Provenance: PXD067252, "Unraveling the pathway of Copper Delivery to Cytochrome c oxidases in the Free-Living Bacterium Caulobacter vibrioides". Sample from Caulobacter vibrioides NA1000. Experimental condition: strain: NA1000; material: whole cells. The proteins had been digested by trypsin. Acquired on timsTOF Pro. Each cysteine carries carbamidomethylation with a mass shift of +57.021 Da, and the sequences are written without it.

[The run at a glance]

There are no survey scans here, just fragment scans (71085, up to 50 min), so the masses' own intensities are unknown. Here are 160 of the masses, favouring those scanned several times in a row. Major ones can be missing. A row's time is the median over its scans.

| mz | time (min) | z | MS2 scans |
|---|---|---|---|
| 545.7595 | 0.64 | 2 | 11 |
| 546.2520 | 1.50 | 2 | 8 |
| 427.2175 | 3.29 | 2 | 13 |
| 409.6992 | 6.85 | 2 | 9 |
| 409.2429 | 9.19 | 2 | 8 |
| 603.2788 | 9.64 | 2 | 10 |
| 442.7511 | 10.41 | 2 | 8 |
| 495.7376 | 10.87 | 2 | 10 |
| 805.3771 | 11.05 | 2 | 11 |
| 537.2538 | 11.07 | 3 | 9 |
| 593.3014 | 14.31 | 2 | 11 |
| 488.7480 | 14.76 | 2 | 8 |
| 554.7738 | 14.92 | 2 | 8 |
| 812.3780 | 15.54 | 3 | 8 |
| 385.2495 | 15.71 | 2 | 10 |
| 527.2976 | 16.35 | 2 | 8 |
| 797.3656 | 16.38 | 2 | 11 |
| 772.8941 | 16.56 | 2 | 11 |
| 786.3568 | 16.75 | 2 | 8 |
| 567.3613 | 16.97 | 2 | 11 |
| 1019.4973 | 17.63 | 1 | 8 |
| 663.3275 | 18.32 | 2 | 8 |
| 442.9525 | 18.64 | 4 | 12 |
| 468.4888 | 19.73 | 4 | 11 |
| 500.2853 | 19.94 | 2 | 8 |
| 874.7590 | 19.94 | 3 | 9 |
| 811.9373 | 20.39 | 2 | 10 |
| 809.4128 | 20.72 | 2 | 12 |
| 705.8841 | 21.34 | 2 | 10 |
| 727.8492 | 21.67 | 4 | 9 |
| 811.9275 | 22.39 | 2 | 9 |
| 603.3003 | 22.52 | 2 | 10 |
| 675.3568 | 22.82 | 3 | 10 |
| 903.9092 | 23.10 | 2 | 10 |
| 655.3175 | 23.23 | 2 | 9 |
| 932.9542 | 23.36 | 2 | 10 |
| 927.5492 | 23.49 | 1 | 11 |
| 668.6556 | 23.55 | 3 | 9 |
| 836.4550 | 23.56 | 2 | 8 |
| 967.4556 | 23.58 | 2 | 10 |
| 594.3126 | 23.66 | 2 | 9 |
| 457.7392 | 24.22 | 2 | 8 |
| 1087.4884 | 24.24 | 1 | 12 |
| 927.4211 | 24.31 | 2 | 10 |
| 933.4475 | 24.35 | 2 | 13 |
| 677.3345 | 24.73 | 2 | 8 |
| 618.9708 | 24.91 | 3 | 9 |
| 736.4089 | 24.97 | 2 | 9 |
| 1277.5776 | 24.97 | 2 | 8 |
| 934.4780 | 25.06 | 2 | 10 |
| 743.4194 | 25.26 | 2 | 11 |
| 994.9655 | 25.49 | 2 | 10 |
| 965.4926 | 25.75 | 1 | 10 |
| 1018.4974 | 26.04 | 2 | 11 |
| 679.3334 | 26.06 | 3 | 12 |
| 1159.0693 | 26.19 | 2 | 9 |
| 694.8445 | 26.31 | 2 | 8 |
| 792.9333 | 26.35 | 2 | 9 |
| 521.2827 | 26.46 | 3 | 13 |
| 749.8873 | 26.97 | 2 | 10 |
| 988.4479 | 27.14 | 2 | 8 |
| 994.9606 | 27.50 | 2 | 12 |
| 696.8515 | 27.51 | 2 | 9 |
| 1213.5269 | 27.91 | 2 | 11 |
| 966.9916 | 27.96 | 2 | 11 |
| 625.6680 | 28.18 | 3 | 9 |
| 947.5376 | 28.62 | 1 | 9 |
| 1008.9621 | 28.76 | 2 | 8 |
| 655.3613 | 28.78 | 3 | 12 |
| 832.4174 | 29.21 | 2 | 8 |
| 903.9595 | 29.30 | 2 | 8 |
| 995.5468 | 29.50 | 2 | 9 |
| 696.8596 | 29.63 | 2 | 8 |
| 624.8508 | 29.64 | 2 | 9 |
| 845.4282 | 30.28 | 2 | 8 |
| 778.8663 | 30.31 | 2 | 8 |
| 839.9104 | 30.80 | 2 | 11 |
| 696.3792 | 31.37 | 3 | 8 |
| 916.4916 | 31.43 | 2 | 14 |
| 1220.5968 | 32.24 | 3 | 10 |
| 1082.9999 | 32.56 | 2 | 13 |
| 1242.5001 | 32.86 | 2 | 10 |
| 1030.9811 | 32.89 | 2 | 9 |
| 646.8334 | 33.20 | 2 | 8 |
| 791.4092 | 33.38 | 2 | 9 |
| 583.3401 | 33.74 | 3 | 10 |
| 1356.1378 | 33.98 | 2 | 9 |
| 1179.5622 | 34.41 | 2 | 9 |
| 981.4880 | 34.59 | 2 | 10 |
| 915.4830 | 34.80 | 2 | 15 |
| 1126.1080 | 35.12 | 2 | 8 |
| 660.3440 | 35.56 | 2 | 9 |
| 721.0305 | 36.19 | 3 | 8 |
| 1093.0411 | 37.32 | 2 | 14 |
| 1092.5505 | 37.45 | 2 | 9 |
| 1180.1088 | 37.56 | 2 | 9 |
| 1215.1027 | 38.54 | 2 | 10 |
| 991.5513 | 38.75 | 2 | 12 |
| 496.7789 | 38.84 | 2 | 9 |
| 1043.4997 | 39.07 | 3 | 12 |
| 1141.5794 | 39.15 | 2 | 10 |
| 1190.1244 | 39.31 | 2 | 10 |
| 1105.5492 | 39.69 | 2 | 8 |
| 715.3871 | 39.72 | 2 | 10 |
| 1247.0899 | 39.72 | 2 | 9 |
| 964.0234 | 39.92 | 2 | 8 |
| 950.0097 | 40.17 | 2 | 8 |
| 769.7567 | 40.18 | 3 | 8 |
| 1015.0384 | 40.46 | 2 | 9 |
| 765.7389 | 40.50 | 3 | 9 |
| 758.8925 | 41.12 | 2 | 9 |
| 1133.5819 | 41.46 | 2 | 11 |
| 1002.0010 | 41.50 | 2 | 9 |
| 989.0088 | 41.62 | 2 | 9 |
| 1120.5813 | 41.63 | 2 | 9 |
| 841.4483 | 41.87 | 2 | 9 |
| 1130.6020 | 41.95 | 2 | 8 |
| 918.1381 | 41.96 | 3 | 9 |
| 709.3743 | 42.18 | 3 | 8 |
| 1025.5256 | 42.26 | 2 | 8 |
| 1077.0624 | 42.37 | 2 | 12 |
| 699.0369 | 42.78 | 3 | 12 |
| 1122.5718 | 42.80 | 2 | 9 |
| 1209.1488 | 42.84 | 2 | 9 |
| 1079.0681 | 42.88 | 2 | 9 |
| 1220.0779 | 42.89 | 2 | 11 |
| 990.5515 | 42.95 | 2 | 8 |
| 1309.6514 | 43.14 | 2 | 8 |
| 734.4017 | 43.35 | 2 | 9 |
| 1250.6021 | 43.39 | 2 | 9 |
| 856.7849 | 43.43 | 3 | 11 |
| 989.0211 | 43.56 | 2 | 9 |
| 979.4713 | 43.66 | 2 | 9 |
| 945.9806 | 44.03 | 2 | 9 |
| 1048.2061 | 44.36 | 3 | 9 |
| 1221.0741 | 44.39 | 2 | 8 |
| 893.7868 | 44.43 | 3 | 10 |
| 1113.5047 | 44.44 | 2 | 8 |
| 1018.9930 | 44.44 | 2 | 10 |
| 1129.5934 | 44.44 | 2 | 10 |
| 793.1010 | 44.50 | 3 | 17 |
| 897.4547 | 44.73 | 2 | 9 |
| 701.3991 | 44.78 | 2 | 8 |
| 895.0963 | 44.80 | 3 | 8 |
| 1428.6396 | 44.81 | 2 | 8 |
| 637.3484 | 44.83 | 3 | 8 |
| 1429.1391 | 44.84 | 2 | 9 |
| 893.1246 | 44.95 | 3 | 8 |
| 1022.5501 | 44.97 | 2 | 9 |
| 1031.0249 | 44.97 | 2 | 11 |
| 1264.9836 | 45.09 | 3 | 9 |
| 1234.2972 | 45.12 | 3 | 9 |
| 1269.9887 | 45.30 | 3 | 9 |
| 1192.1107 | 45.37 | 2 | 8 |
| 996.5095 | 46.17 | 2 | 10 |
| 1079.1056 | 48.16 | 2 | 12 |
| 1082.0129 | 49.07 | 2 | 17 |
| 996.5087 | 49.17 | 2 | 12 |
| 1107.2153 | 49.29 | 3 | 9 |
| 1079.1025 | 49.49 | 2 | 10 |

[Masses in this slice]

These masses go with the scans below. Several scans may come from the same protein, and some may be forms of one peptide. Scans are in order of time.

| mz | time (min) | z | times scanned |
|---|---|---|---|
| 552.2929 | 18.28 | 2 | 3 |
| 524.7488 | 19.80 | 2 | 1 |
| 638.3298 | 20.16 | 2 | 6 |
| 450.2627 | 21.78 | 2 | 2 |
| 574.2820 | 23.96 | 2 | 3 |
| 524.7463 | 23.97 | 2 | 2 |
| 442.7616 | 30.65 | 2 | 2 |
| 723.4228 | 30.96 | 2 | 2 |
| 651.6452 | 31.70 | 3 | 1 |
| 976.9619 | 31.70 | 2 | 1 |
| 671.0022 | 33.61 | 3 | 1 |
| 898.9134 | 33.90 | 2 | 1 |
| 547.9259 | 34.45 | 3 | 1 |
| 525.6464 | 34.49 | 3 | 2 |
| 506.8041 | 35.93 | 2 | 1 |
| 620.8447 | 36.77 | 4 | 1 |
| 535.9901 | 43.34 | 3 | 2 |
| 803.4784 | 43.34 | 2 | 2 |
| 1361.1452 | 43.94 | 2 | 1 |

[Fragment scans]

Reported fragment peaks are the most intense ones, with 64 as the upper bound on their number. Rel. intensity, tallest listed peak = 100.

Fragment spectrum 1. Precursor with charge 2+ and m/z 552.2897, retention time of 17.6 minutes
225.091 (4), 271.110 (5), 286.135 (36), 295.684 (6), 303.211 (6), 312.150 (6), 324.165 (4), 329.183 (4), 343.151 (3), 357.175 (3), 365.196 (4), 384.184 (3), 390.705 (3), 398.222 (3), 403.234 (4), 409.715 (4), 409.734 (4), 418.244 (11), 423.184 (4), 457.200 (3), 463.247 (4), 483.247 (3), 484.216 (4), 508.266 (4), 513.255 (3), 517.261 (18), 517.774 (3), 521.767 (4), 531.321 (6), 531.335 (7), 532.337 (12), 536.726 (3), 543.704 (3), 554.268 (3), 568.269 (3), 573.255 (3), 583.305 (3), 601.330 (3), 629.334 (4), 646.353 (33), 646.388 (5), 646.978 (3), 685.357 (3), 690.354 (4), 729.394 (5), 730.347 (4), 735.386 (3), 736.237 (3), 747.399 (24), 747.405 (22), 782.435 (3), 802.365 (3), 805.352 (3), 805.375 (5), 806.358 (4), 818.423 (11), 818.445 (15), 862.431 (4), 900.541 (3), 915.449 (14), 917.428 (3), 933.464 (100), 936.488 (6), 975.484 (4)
Assignments: 303.211 (y2 +RK); 418.244 (y3 +D); 531.321 (y4 +L); 646.353 (y5 +D); 747.399 (y6 +T); 818.445 (y7 +A); 409.715 (y7++); 933.464 (y8 +D); 286.135 (b3 +AVD); 357.175 (b4 +A); 573.255 (b6 +TD); 629.334 (y5-NH3); 729.394 (y6-H2O); 365.196 (y6-H2O++); 915.449 (y8-H2O); 508.266 (y9-NH3++); 329.183 (a4)
Top hit: AVDATDLDRK (near certain, 99%)
Source protein: M61 glycyl aminopeptidase (CCNA_03146, A0A0H3CCH2)

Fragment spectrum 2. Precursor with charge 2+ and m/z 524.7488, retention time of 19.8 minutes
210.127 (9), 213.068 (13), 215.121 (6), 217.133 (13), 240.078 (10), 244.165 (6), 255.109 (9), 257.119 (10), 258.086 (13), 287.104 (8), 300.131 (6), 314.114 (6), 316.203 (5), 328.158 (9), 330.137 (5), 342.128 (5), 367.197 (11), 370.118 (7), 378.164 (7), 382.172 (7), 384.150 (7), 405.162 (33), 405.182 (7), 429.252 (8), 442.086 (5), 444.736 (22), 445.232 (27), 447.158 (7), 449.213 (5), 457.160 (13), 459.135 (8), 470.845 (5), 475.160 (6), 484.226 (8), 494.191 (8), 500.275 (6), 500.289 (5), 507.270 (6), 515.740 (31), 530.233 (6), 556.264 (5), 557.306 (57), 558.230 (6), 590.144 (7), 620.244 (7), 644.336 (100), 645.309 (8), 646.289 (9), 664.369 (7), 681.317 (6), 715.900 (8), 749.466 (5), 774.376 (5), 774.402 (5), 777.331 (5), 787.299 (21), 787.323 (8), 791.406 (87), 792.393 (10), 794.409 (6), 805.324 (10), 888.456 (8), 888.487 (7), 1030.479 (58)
Assignments: 244.165 (y2 +PK); 429.252 (y4 +NA); 500.289 (y5 +A); 557.306 (y6 +G); 644.336 (y7 +S); 791.406 (y8 +F); 888.456 (y9 +P); 444.736 (y9++); 258.086 (b2 +CP); 405.162 (b3 +F); 620.244 (b6 +SGA); 805.324 (b8 +NA); 774.376 (y8-NH3); 240.078 (b2-H2O); 787.323 (b8-H2O); 777.331 (a8); 515.740 (p-H2O++)
Top hit: CPFSGANAPK (near certain, 99%)
Source protein: Small ribosomal subunit protein bS18 (rpsR, B8GVN5)

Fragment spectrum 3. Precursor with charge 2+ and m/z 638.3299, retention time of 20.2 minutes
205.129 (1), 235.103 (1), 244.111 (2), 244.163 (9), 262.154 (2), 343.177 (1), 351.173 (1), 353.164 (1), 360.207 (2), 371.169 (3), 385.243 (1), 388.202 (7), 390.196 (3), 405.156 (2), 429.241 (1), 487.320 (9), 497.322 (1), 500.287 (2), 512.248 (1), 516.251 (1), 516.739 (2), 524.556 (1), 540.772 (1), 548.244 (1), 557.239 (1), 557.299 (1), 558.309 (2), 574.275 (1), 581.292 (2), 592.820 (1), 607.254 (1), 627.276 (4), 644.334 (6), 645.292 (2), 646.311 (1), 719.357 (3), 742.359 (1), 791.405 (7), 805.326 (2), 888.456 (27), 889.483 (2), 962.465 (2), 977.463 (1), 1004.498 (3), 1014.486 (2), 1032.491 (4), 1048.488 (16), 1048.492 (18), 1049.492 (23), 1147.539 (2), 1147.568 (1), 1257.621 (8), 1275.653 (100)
Against scan 2, the neutral mass is about 227.16 Da heavier. Recurring here: scan 2's y2, y4, y5, y6, y7, y8 and y9. Moved by the same mass: scan 2's b8 to 1032.491 (b10 here).
Assignments: 244.163 (y2 +PK); 429.241 (y4 +NA); 500.287 (y5 +A); 557.299 (y6 +G); 644.334 (y7 +S); 791.405 (y8 +F); 888.456 (y9 +P); 1048.488 (y10 +C); 1147.568 (y11 +V); 574.275 (y11++); 388.202 (b3 +KVC); 719.357 (b6 +PFS); 1032.491 (b10); 371.169 (b3-NH3); 351.173 (b6-H2O++); 1014.486 (b10-H2O); 360.207 (a3); 1004.498 (a10); 1275.653 (p); 405.156 (internal-CPF)
Top hit: KVCPFSGANAPK (near certain, 99%)
Source protein: Small ribosomal subunit protein bS18 (rpsR, B8GVN5)

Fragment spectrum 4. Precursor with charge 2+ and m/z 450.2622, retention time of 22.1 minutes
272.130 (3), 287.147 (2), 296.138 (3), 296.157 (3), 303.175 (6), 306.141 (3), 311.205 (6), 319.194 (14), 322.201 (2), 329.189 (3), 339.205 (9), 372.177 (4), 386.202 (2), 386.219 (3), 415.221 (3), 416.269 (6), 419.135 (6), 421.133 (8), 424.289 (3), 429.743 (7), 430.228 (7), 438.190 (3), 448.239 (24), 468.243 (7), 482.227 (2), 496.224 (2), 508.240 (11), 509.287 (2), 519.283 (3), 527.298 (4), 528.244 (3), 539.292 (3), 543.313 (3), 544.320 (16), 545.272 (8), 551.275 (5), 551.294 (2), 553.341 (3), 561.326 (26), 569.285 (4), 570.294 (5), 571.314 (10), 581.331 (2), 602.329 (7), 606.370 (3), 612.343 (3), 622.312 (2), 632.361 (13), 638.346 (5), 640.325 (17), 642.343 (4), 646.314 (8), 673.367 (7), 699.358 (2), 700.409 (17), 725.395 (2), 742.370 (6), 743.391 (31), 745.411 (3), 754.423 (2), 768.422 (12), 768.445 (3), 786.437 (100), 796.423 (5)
Assignments: 319.194 (y3 +TAK); 448.239 (y4 +E); 561.326 (y5 +L); 632.361 (y6 +A); 786.437 (y8 +AT[-18.0106]); 339.205 (b4); 581.331 (b6 +LE); 430.228 (y4-H2O); 543.313 (y5-H2O); 768.422 (y8-H2O); 415.221 (internal-ALET)
Top hit: LAT[-18.0106]ALETAK (very likely, 90%)
Source protein: M61 glycyl aminopeptidase (CCNA_03146, A0A0H3CCH2)

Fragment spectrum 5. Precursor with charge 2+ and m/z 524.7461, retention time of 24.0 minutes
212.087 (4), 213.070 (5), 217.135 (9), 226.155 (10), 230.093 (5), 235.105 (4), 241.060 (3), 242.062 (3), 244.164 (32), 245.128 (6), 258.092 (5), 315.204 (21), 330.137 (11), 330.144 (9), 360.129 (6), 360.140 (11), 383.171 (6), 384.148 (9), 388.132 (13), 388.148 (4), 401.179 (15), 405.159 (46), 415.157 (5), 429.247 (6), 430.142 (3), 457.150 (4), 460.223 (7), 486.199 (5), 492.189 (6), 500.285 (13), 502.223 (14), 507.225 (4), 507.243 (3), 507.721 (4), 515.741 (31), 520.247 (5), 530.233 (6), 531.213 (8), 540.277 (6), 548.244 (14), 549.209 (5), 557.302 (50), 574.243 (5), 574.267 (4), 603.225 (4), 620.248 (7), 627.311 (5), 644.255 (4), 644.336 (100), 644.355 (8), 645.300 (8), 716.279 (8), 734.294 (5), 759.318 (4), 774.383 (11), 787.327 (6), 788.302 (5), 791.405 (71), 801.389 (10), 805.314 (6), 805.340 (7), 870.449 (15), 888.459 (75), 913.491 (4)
Same precursor as scan 2, but 4 min later. Shared peaks include scan 2's b8, y2, y4, y5, y6, y7, y8 and y9.
Assignments: 244.164 (y2 +PK); 315.204 (y3 +A); 429.247 (y4 +N); 500.285 (y5 +A); 557.302 (y6 +G); 644.336 (y7 +S); 791.405 (y8 +F); 888.459 (y9 +P); 258.092 (b2 +CP); 405.159 (b3 +F); 492.189 (b4 +S); 549.209 (b5 +G); 620.248 (b6 +A); 734.294 (b7 +N); 805.340 (b8 +A); 226.155 (y2-H2O); 540.277 (y6-NH3); 627.311 (y7-NH3); 774.383 (y8-NH3); 870.449 (y9-H2O); 716.279 (b7-H2O); 787.327 (b8-H2O); 788.302 (b8-NH3); 230.093 (a2); 515.741 (p-H2O++); 217.135 (internal-PF-CO); 245.128 (internal-PF); 330.144 (internal-SGAN); 460.223 (internal-PFSGA); 574.267 (internal-PFSGAN)
Top hit: CPFSGANAPK (near certain, 99%)
Source protein: Small ribosomal subunit protein bS18 (rpsR, B8GVN5)

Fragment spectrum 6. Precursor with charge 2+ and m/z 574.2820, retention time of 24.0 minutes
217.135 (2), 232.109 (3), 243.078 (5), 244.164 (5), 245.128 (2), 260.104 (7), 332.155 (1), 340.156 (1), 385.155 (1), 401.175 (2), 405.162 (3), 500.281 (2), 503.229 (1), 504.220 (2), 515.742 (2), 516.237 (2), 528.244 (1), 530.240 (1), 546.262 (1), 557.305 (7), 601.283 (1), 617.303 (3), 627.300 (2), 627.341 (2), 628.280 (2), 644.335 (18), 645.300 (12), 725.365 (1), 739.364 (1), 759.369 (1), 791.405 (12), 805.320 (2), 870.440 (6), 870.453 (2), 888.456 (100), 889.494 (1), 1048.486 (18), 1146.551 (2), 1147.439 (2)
Against scan 2, the neutral mass is about 99.07 Da heavier. Recurring here: scan 2's y2, y5, y6, y7, y8 and y9. Shifted by that mass: that scan's b3 to 504.220 (b4 here).
Assignments: 244.164 (y2 +PK); 500.281 (y5 +ANA); 557.305 (y6 +G); 644.335 (y7 +S); 791.405 (y8 +F); 888.456 (y9 +P); 1048.486 (y10 +C); 260.104 (b2 +VC); 504.220 (b4 +PF); 627.300 (y7-NH3); 870.453 (y9-H2O); 515.742 (y10-H2O++); 516.237 (y10-NH3++); 232.109 (a2); 217.135 (internal-PF-CO); 245.128 (internal-PF)
Top hit: VCPFSGANAPK (near certain, 99%)
Source protein: Small ribosomal subunit protein bS18 (rpsR, B8GVN5)

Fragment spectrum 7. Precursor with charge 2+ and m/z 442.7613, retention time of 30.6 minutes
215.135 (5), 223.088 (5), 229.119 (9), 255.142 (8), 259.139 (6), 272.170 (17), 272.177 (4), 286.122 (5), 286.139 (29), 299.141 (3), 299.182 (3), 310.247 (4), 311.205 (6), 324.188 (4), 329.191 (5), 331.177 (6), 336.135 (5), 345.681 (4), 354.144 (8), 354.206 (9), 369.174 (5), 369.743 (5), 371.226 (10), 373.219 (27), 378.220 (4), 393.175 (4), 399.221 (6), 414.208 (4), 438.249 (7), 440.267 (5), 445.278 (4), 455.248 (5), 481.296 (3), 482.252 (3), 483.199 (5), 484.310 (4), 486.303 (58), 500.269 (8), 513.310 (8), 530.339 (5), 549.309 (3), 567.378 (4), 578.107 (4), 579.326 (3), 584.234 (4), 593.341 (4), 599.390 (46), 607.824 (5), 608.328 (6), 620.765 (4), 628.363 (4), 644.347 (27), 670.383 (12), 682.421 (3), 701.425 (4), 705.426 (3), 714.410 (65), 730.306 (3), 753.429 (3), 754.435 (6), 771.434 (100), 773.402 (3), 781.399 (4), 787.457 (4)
Assignments: 272.170 (y2 +PR); 373.219 (y3 +T); 486.303 (y4 +L); 599.390 (y5 +I); 714.410 (y6 +D); 771.434 (y7 +G); 286.139 (b3 +LGD); 399.221 (b4 +I); 255.142 (y2-NH3); 753.429 (y7-H2O); 371.226 (a4); 229.119 (internal-DI)
Top hit: LGDILTPR (near certain, 99%)
Source protein: M61 glycyl aminopeptidase (CCNA_03146, A0A0H3CCH2)

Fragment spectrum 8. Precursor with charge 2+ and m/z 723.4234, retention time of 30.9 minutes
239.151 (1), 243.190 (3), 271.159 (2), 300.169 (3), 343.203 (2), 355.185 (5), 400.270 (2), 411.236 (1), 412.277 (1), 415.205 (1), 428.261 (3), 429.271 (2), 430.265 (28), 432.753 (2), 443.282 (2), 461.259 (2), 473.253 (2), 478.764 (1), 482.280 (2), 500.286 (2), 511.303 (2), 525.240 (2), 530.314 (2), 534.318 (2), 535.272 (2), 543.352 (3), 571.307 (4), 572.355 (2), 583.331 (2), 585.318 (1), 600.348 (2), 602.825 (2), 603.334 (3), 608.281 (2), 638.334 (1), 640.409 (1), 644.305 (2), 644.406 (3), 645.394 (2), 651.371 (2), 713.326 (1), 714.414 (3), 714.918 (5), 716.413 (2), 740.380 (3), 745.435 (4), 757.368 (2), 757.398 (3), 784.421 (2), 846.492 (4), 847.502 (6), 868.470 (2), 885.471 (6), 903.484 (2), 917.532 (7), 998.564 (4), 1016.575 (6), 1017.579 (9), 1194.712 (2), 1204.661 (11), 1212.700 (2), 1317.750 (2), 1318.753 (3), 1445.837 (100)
Assignments: 430.265 (y4); 543.352 (y5 +I); 644.406 (y6 +T); 745.435 (y7 +T); 846.492 (y8 +T); 917.532 (y9 +A); 1204.661 (y11 +WT); 602.825 (y11++); 1317.750 (y12 +I); 428.261 (b3 +KIW); 600.348 (b5 +TA); 903.484 (b8 +TTT); 1016.575 (b9 +I); 1212.700 (b11 +PV); 411.236 (b3-NH3); 511.303 (b4-H2O); 583.331 (b5-NH3); 784.421 (b7-H2O); 885.471 (b8-H2O); 998.564 (b9-H2O); 500.286 (b9-NH3++); 400.270 (a3); 572.355 (a5); 714.414 (p-H2O++); 714.918 (p-NH3++); 1445.837 (p); 1318.753 (y12 M+1)
Top hit: KIWTATTTIPVSK (near certain, 99%)
Source protein: M61 glycyl aminopeptidase (CCNA_03146, A0A0H3CCH2)

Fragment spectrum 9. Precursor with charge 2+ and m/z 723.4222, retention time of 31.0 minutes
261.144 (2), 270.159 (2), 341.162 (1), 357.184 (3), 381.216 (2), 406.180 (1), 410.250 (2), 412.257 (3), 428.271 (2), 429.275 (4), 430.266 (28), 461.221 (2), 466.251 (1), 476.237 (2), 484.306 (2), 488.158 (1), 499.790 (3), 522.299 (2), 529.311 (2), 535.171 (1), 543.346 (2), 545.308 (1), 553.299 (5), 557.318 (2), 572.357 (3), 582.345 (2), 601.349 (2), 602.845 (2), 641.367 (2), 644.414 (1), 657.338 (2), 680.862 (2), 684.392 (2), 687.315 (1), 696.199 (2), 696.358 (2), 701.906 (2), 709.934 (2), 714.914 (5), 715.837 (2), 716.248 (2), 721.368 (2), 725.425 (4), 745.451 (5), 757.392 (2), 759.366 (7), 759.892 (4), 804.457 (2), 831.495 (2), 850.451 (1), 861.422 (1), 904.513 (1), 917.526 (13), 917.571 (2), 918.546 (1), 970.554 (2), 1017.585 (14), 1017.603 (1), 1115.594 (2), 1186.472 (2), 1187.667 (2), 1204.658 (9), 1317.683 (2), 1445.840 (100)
The same precursor as scan 8 and at about the same time. Recurring here: scan 8's b3, y4, y5, y7, y9 and y11.
Assignments: 430.266 (y4); 543.346 (y5 +I); 745.451 (y7 +TT); 917.526 (y9 +AT); 1204.658 (y11 +WT); 428.271 (b3 +KIW); 529.311 (b4 +T); 557.318 (b10++); 412.257 (y4-H2O); 410.250 (b3-H2O); 582.345 (b5-H2O); 499.790 (b9-H2O++); 641.367 (b12-H2O++); 714.914 (p-NH3++); 1445.840 (p)
Top hit: KIWTATTTIPVSK (near certain, 99%)
Source protein: M61 glycyl aminopeptidase (CCNA_03146, A0A0H3CCH2)

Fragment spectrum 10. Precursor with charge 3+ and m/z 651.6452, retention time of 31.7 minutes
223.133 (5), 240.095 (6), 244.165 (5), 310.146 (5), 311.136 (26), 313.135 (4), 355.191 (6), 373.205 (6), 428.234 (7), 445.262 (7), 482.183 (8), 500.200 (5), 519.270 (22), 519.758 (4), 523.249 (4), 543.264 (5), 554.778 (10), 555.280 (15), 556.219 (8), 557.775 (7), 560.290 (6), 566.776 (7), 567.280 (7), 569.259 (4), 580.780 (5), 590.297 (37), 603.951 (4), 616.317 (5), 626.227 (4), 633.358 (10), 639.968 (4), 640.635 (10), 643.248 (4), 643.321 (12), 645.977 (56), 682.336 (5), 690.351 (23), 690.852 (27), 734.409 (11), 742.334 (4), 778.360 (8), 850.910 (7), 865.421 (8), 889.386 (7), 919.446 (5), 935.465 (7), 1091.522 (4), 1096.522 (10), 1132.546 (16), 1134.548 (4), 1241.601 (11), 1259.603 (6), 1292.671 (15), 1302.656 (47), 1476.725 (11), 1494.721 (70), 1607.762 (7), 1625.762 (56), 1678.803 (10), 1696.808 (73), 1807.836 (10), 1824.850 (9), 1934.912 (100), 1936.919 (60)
Assignments: 445.262 (y3 +NRR); 223.133 (y3++); 560.290 (y4 +D); 865.421 (y7 +AAY); 554.778 (y10++ +ATA); 590.297 (y11++ +A); 1292.671 (y12 +I); 690.351 (y13++ +S); 1494.721 (y14 +D); 1625.762 (y15 +M); 1696.808 (y16 +A); 1824.850 (y17 +Q); 428.234 (y3-NH3); 543.264 (y4-NH3); 919.446 (y8-NH3); 1091.522 (y10-NH3); 1476.725 (y14-H2O); 1607.762 (y15-H2O); 1678.803 (y16-H2O); 1807.836 (y17-NH3); 240.095 (b2-NH3); 310.146 (b3-H2O); 311.136 (b3-NH3); 556.219 (b5-H2O); 643.248 (b6-H2O); 645.977 (p-NH3+++); 690.852 (y13++ M+1)
Top hit: QQAMDSIAATAAAYDNRR (near certain, 99%)
Source protein: M61 glycyl aminopeptidase (CCNA_03146, A0A0H3CCH2)

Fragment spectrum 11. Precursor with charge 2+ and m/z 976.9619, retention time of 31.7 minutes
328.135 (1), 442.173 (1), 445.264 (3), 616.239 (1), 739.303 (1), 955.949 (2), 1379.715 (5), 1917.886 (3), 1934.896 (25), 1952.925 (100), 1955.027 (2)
Assignments: 445.264 (y3 +NRR); 1379.715 (y13); 442.173 (b4-NH3); 1952.925 (p)
Top hit: QQAMDSIAATAAAYDNRR (toss-up, 60%)
Source protein: M61 glycyl aminopeptidase (CCNA_03146, A0A0H3CCH2), if the peptide is right

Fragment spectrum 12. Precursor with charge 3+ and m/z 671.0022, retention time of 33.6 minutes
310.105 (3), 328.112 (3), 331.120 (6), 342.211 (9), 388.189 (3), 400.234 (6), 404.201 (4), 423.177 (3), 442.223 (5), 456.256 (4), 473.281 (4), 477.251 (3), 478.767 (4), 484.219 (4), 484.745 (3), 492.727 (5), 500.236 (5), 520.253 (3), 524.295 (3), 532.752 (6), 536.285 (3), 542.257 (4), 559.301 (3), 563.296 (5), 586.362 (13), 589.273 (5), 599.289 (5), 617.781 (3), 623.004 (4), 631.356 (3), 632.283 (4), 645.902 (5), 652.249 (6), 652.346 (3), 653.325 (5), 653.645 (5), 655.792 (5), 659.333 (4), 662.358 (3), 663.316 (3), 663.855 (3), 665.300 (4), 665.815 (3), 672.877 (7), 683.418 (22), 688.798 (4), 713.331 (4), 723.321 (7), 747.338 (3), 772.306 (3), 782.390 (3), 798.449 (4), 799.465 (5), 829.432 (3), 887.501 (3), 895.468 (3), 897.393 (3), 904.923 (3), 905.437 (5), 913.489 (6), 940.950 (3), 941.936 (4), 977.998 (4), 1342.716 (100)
Assignments: 473.281 (y4); 586.362 (y5 +I); 683.418 (y6 +P); 342.211 (y6++); 798.449 (y7 +D); 782.390 (b6); 456.256 (y4-NH3); 895.468 (y8-NH3); 655.792 (b11-H2O++)
Top hit: DWRPVQDTTNDPIIANR (very likely, 90%)
Source protein: M61 glycyl aminopeptidase (CCNA_03146, A0A0H3CCH2)

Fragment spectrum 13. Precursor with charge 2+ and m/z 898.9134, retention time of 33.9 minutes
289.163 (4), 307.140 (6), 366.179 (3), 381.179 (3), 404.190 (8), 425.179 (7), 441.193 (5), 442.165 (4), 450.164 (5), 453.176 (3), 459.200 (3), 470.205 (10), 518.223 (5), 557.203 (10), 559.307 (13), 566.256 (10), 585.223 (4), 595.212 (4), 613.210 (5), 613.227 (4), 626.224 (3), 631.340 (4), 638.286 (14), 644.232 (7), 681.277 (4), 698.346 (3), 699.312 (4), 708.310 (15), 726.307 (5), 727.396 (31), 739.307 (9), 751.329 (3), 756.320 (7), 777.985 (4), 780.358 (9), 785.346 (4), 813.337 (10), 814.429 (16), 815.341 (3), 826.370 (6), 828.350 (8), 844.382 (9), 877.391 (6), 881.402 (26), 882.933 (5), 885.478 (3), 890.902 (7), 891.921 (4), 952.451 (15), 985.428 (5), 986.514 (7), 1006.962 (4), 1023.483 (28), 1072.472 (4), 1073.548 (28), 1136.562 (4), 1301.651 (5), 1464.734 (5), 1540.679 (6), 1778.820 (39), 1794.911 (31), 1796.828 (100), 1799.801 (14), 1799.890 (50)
Compared with scan 10, the neutral mass is about 156.10 Da lighter. Moved by the same mass: that scan's y3 to 289.163 (y2 here), y4 to 404.190 (y3 here), y12 to 1136.562 (y11 here), y16 to 1540.679 (y15 here).
Assignments: 289.163 (y2 +NR); 404.190 (y3 +D); 638.286 (y5 +AY); 780.358 (y7 +AA); 881.402 (y8 +T); 952.451 (y9 +A); 1023.483 (y10 +A); 1136.562 (y11 +I); 1540.679 (y15); 459.200 (b4); 826.370 (y16-NH3++); 441.193 (b4-H2O); 557.203 (b5-NH3); 644.232 (b6-NH3); 756.320 (b7-H2O); 828.350 (b8-NH3)
Top hit: QQAMDSIAATAAAYDNR (near certain, 99%)
Source protein: M61 glycyl aminopeptidase (CCNA_03146, A0A0H3CCH2)

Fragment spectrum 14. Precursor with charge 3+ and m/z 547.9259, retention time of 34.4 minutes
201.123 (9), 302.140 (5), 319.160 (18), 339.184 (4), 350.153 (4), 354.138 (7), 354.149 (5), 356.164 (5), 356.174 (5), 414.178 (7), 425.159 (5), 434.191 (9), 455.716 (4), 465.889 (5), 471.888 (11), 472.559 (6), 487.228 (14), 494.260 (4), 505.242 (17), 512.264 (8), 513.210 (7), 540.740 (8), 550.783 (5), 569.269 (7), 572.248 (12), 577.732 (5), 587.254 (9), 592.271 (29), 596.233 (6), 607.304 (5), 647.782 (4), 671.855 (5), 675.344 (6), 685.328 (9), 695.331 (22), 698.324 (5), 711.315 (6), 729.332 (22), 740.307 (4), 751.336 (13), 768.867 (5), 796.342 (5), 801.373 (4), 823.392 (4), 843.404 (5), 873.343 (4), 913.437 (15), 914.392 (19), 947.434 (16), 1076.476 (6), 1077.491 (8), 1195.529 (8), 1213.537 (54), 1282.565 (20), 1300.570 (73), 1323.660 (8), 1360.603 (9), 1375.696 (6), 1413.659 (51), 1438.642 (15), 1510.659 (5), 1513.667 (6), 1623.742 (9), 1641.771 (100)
Assignments: 319.160 (y3 +N[+0.9840]GK); 505.242 (y4 +W); 592.271 (y5 +S); 729.332 (y6 +H); 947.434 (y8 +FA); 1076.476 (y9 +E); 1213.537 (y10 +H); 1300.570 (y11 +S); 434.191 (y11+++); 1413.659 (y12 +L); 471.888 (y12+++); 695.331 (b6); 913.437 (b8 +FA); 569.269 (b10++ +HS); 1438.642 (b12 +WN[+0.9840]); 302.140 (y3-NH3); 487.228 (y4-H2O); 711.315 (y6-H2O); 356.164 (y6-H2O++); 1195.529 (y10-H2O); 1282.565 (y11-H2O); 698.324 (y12-H2O++); 201.123 (a2); 1641.771 (p); 354.138 (internal-SHE); 356.174 (internal-FAH); 414.178 (internal-HEF)
Top hit: DLLSHEFAHSWN[+0.9840]GK (very likely, 90%)
Source protein: M61 glycyl aminopeptidase (CCNA_03146, A0A0H3CCH2)

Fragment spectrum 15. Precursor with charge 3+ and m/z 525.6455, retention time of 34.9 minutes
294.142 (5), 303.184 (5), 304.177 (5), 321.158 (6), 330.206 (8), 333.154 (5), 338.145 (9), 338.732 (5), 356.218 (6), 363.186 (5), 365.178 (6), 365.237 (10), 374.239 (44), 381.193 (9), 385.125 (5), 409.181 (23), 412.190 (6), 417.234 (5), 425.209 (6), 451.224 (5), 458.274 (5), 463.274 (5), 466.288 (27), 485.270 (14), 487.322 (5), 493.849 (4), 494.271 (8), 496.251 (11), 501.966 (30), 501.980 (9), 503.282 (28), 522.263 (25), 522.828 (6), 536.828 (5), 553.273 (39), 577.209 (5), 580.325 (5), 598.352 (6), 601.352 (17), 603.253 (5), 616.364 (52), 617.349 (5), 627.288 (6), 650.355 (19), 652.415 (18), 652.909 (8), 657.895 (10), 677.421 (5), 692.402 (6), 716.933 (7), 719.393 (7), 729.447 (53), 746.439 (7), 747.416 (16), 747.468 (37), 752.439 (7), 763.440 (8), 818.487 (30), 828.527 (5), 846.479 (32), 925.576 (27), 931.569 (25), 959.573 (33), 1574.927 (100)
Assignments: 374.239 (y4); 503.282 (y5 +E); 616.364 (y6 +L); 729.447 (y7 +L); 828.527 (y8 +V); 925.576 (y9 +P); 652.415 (y12++ +HLK); 716.933 (y13++ +E); 752.439 (y14++ +A); 501.966 (y14+++); 409.181 (b4); 522.263 (b5 +L); 650.355 (b6 +K); 747.416 (b7 +P); 846.479 (b8 +V); 959.573 (b9 +L); 536.828 (b10++ +L); 601.352 (b11++ +E); 657.895 (b12++ +L); 485.270 (y5-H2O); 598.352 (y6-H2O); 356.218 (y7-H2O++); 494.271 (a5); 818.487 (a8); 931.569 (a9); 1574.927 (p); 338.145 (internal-AEH)
Top hit: AAEHLKPVLLELGGK (near certain, 99%)
Source protein: Aldehyde dehydrogenase (CCNA_02485, A0A0H3C9W8)

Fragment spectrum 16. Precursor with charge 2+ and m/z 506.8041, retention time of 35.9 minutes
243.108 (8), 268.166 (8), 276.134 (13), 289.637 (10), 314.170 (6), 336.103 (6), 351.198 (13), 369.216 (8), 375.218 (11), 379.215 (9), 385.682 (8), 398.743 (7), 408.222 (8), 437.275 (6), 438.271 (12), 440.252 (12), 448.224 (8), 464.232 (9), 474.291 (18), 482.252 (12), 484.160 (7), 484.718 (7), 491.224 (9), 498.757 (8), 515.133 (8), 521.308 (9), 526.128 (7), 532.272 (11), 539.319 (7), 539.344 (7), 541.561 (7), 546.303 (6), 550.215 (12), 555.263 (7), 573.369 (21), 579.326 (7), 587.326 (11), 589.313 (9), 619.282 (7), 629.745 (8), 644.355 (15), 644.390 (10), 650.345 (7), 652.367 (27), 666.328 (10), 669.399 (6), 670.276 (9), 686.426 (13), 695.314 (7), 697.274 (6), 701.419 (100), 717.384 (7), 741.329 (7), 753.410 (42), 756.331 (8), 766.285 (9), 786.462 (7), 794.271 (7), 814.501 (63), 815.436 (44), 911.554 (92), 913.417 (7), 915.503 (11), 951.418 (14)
Assignments: 375.218 (y3 +DLK); 474.291 (y4 +V); 573.369 (y5 +V); 644.390 (y6 +A); 701.419 (y7 +G); 814.501 (y8 +L); 911.554 (y9 +P); 369.216 (b4); 440.252 (b5 +A); 539.319 (b6 +V); 753.410 (b8 +VD); 398.743 (y8-H2O++); 351.198 (b4-H2O); 521.308 (b6-H2O); 268.166 (internal-PLG); 314.170 (internal-VVD); 438.271 (internal-PLGAV)
Top hit: TPLGAVVDLK (near certain, 99%)
Source protein: Aldehyde dehydrogenase (CCNA_02485, A0A0H3C9W8)

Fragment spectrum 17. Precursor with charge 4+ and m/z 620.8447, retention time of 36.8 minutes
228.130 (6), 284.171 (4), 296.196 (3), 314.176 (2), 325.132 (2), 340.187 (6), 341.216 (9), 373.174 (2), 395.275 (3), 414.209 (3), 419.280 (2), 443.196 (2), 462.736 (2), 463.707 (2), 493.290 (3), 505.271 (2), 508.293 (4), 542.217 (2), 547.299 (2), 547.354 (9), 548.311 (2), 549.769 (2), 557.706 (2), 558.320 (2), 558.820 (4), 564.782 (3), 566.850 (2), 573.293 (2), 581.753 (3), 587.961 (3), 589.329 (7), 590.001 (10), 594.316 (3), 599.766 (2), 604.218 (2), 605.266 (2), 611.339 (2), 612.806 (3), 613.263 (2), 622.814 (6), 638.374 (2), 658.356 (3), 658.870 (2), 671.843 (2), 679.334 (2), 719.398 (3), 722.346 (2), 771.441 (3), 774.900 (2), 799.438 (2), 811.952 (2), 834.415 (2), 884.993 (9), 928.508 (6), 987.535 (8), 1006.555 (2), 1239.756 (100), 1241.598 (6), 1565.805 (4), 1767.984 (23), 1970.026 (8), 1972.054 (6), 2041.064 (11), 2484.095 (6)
Assignments: 284.171 (y2 +HK); 987.535 (y8); 558.320 (y9++ +K); 658.356 (y11++ +EA); 771.441 (y13++ +LL); 1767.984 (y15 +PE); 590.001 (y15+++); 2041.064 (y18 +ADS); 228.130 (b2 +LN); 341.216 (b3 +L); 1970.026 (b18); 493.290 (y4-H2O); 340.187 (internal-PEL); 373.174 (internal-VADS)
Top hit: LNLVADSPELLEAKPEHIQVHK (very likely, 90%)
Source protein: M61 glycyl aminopeptidase (CCNA_03146, A0A0H3CCH2)

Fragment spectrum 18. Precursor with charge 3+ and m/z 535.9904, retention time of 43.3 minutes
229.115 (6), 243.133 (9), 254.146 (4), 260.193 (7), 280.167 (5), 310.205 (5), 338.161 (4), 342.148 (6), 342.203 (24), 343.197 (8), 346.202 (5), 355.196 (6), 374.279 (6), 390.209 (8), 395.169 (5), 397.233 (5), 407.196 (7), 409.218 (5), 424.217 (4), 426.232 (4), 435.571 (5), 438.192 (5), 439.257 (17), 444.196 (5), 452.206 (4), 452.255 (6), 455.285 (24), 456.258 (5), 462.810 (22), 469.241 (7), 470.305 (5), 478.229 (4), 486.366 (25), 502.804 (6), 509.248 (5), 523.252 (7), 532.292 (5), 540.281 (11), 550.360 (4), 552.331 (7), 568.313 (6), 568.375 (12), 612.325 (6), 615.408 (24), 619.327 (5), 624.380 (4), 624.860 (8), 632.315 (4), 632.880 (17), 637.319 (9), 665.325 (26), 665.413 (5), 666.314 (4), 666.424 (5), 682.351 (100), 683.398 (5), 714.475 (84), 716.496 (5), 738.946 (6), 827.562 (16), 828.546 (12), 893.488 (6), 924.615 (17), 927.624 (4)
Assignments: 486.366 (y4); 615.408 (y5 +E); 714.475 (y6 +V); 827.562 (y7 +L); 924.615 (y8 +P); 462.810 (y8++); 632.880 (y11++ +PEN); 568.313 (b6); 682.351 (b7 +N); 390.209 (b8++ +P); 665.325 (b7-NH3); 243.133 (internal-EL); 342.203 (internal-LVE); 355.196 (internal-KPE); 426.232 (internal-AKPE); 439.257 (internal-PLVE); 455.285 (internal-LVEL); 469.241 (internal-KPEN)
Top hit: AAAKPENPLVELLIK (near certain, 99%)
Source protein: M61 glycyl aminopeptidase (CCNA_03146, A0A0H3CCH2)

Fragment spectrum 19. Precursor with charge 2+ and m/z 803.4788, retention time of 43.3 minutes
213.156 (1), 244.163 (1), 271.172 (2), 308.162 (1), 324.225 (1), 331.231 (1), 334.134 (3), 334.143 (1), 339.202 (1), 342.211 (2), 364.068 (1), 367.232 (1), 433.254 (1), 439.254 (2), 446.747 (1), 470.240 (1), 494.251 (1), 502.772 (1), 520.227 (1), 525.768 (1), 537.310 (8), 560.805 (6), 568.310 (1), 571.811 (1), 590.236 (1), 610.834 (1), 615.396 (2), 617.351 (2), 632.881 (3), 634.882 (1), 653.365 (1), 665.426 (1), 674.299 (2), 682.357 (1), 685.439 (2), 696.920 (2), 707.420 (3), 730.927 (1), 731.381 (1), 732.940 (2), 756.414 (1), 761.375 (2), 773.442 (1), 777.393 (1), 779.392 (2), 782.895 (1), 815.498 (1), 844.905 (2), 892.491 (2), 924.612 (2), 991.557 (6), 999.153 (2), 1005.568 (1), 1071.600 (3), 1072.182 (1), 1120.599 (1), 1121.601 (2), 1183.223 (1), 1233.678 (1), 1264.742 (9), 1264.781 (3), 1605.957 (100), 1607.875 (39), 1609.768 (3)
Same neutral mass as scan 18, at another charge and at about the same time. Shared peaks include that scan's b6, b7, y5, y8 and y11++.
Assignments: 615.396 (y5); 924.612 (y8 +PLV); 1264.742 (y11 +PEN); 632.881 (y11++); 696.920 (y12++ +K); 342.211 (b4); 568.310 (b6 +PE); 682.357 (b7 +N); 779.392 (b8 +P); 892.491 (b9 +L); 446.747 (b9++); 991.557 (b10 +V); 1120.599 (b11 +E); 560.805 (b11++); 1233.678 (b12 +L); 617.351 (b12++); 1605.957 (p)
Top hit: AAAKPENPLVELLIK (near certain, 99%)
Source protein: M61 glycyl aminopeptidase (CCNA_03146, A0A0H3CCH2)

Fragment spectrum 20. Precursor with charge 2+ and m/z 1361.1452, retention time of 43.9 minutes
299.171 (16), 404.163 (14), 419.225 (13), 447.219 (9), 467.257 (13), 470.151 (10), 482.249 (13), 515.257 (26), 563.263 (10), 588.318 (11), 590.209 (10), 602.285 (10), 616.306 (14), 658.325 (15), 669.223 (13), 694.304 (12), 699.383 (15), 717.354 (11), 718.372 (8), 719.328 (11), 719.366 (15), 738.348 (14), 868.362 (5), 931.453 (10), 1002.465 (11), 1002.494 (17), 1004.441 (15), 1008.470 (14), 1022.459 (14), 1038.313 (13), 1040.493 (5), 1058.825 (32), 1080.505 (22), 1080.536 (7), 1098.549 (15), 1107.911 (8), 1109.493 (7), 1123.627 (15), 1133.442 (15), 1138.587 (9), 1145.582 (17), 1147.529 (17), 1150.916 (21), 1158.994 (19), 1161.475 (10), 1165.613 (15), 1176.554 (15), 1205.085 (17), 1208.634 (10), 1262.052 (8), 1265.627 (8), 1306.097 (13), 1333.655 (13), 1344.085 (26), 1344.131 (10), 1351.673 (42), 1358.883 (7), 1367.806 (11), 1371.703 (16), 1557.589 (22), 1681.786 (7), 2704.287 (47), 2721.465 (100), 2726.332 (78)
Assignments: 515.257 (y4); 616.306 (y5 +T); 717.354 (y6 +T); 931.453 (y8 +DV); 1002.494 (y9 +A); 1681.786 (y16); 563.263 (b5); 1040.493 (b10); 738.348 (y14-H2O++); 1022.459 (b10-H2O); 1109.493 (b11-H2O)
Top hit: IFNGMTAASFSTASAYVADVTTPENR (very likely, 90%)
Source protein: Major facilitator superfamily transporter (CCNA_01340, A0A0H3C939)

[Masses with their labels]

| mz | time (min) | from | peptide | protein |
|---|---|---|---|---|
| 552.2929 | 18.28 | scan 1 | AVDATDLDRK | M61 glycyl aminopeptidase (A0A0H3CCH2) |
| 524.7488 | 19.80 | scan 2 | CPFSGANAPK | rpsR |
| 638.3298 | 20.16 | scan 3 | KVCPFSGANAPK | rpsR |
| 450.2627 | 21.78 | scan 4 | LAT[-18.0106]ALETAK | M61 glycyl aminopeptidase (A0A0H3CCH2) |
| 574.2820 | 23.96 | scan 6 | VCPFSGANAPK | rpsR |
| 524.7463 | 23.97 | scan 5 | CPFSGANAPK | rpsR |
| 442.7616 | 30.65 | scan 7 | LGDILTPR | M61 glycyl aminopeptidase (A0A0H3CCH2) |
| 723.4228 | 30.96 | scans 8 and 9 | KIWTATTTIPVSK | M61 glycyl aminopeptidase (A0A0H3CCH2) |
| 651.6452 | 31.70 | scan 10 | QQAMDSIAATAAAYDNRR | M61 glycyl aminopeptidase (A0A0H3CCH2) |
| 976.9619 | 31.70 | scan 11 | QQAMDSIAATAAAYDNRR (uncertain) | M61 glycyl aminopeptidase (A0A0H3CCH2), if the peptide is right |
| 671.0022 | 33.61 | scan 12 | DWRPVQDTTNDPIIANR | M61 glycyl aminopeptidase (A0A0H3CCH2) |
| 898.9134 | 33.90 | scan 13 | QQAMDSIAATAAAYDNR | M61 glycyl aminopeptidase (A0A0H3CCH2) |
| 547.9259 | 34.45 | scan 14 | DLLSHEFAHSWN[+0.9840]GK | M61 glycyl aminopeptidase (A0A0H3CCH2) |
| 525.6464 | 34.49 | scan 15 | AAEHLKPVLLELGGK | Aldehyde dehydrogenase (A0A0H3C9W8) |
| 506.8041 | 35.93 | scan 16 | TPLGAVVDLK | Aldehyde dehydrogenase (A0A0H3C9W8) |
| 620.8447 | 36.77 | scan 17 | LNLVADSPELLEAKPEHIQVHK | M61 glycyl aminopeptidase (A0A0H3CCH2) |
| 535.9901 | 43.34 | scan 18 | AAAKPENPLVELLIK | M61 glycyl aminopeptidase (A0A0H3CCH2) |
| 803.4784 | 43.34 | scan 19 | AAAKPENPLVELLIK | M61 glycyl aminopeptidase (A0A0H3CCH2) |
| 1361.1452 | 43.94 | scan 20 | IFNGMTAASFSTASAYVADVTTPENR | Major facilitator superfamily transporter (A0A0H3C939) |

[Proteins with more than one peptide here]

- Scans 1, 4, 7, 8, 9, 10, 12, 13, 14, 17, 18 and 19: 10 peptides of M61 glycyl aminopeptidase (CCNA_03146, A0A0H3CCH2). These scans cover residues 60-81, 198-206, 248-269, 328-341, 386-403, 406-422, 600-614 and 645-652 of its 653 residues. Scan 11 may belong here too.
- Scans 2, 3, 5 and 6: 3 peptides of Small ribosomal subunit protein bS18 (rpsR, B8GVN5). These scans cover residues 28-39 of its 92 residues.
- Scans 15 and 16: 2 peptides of Aldehyde dehydrogenase (CCNA_02485, A0A0H3C9W8). These scans cover residues 228-242 and 309-318 of its 470 residues.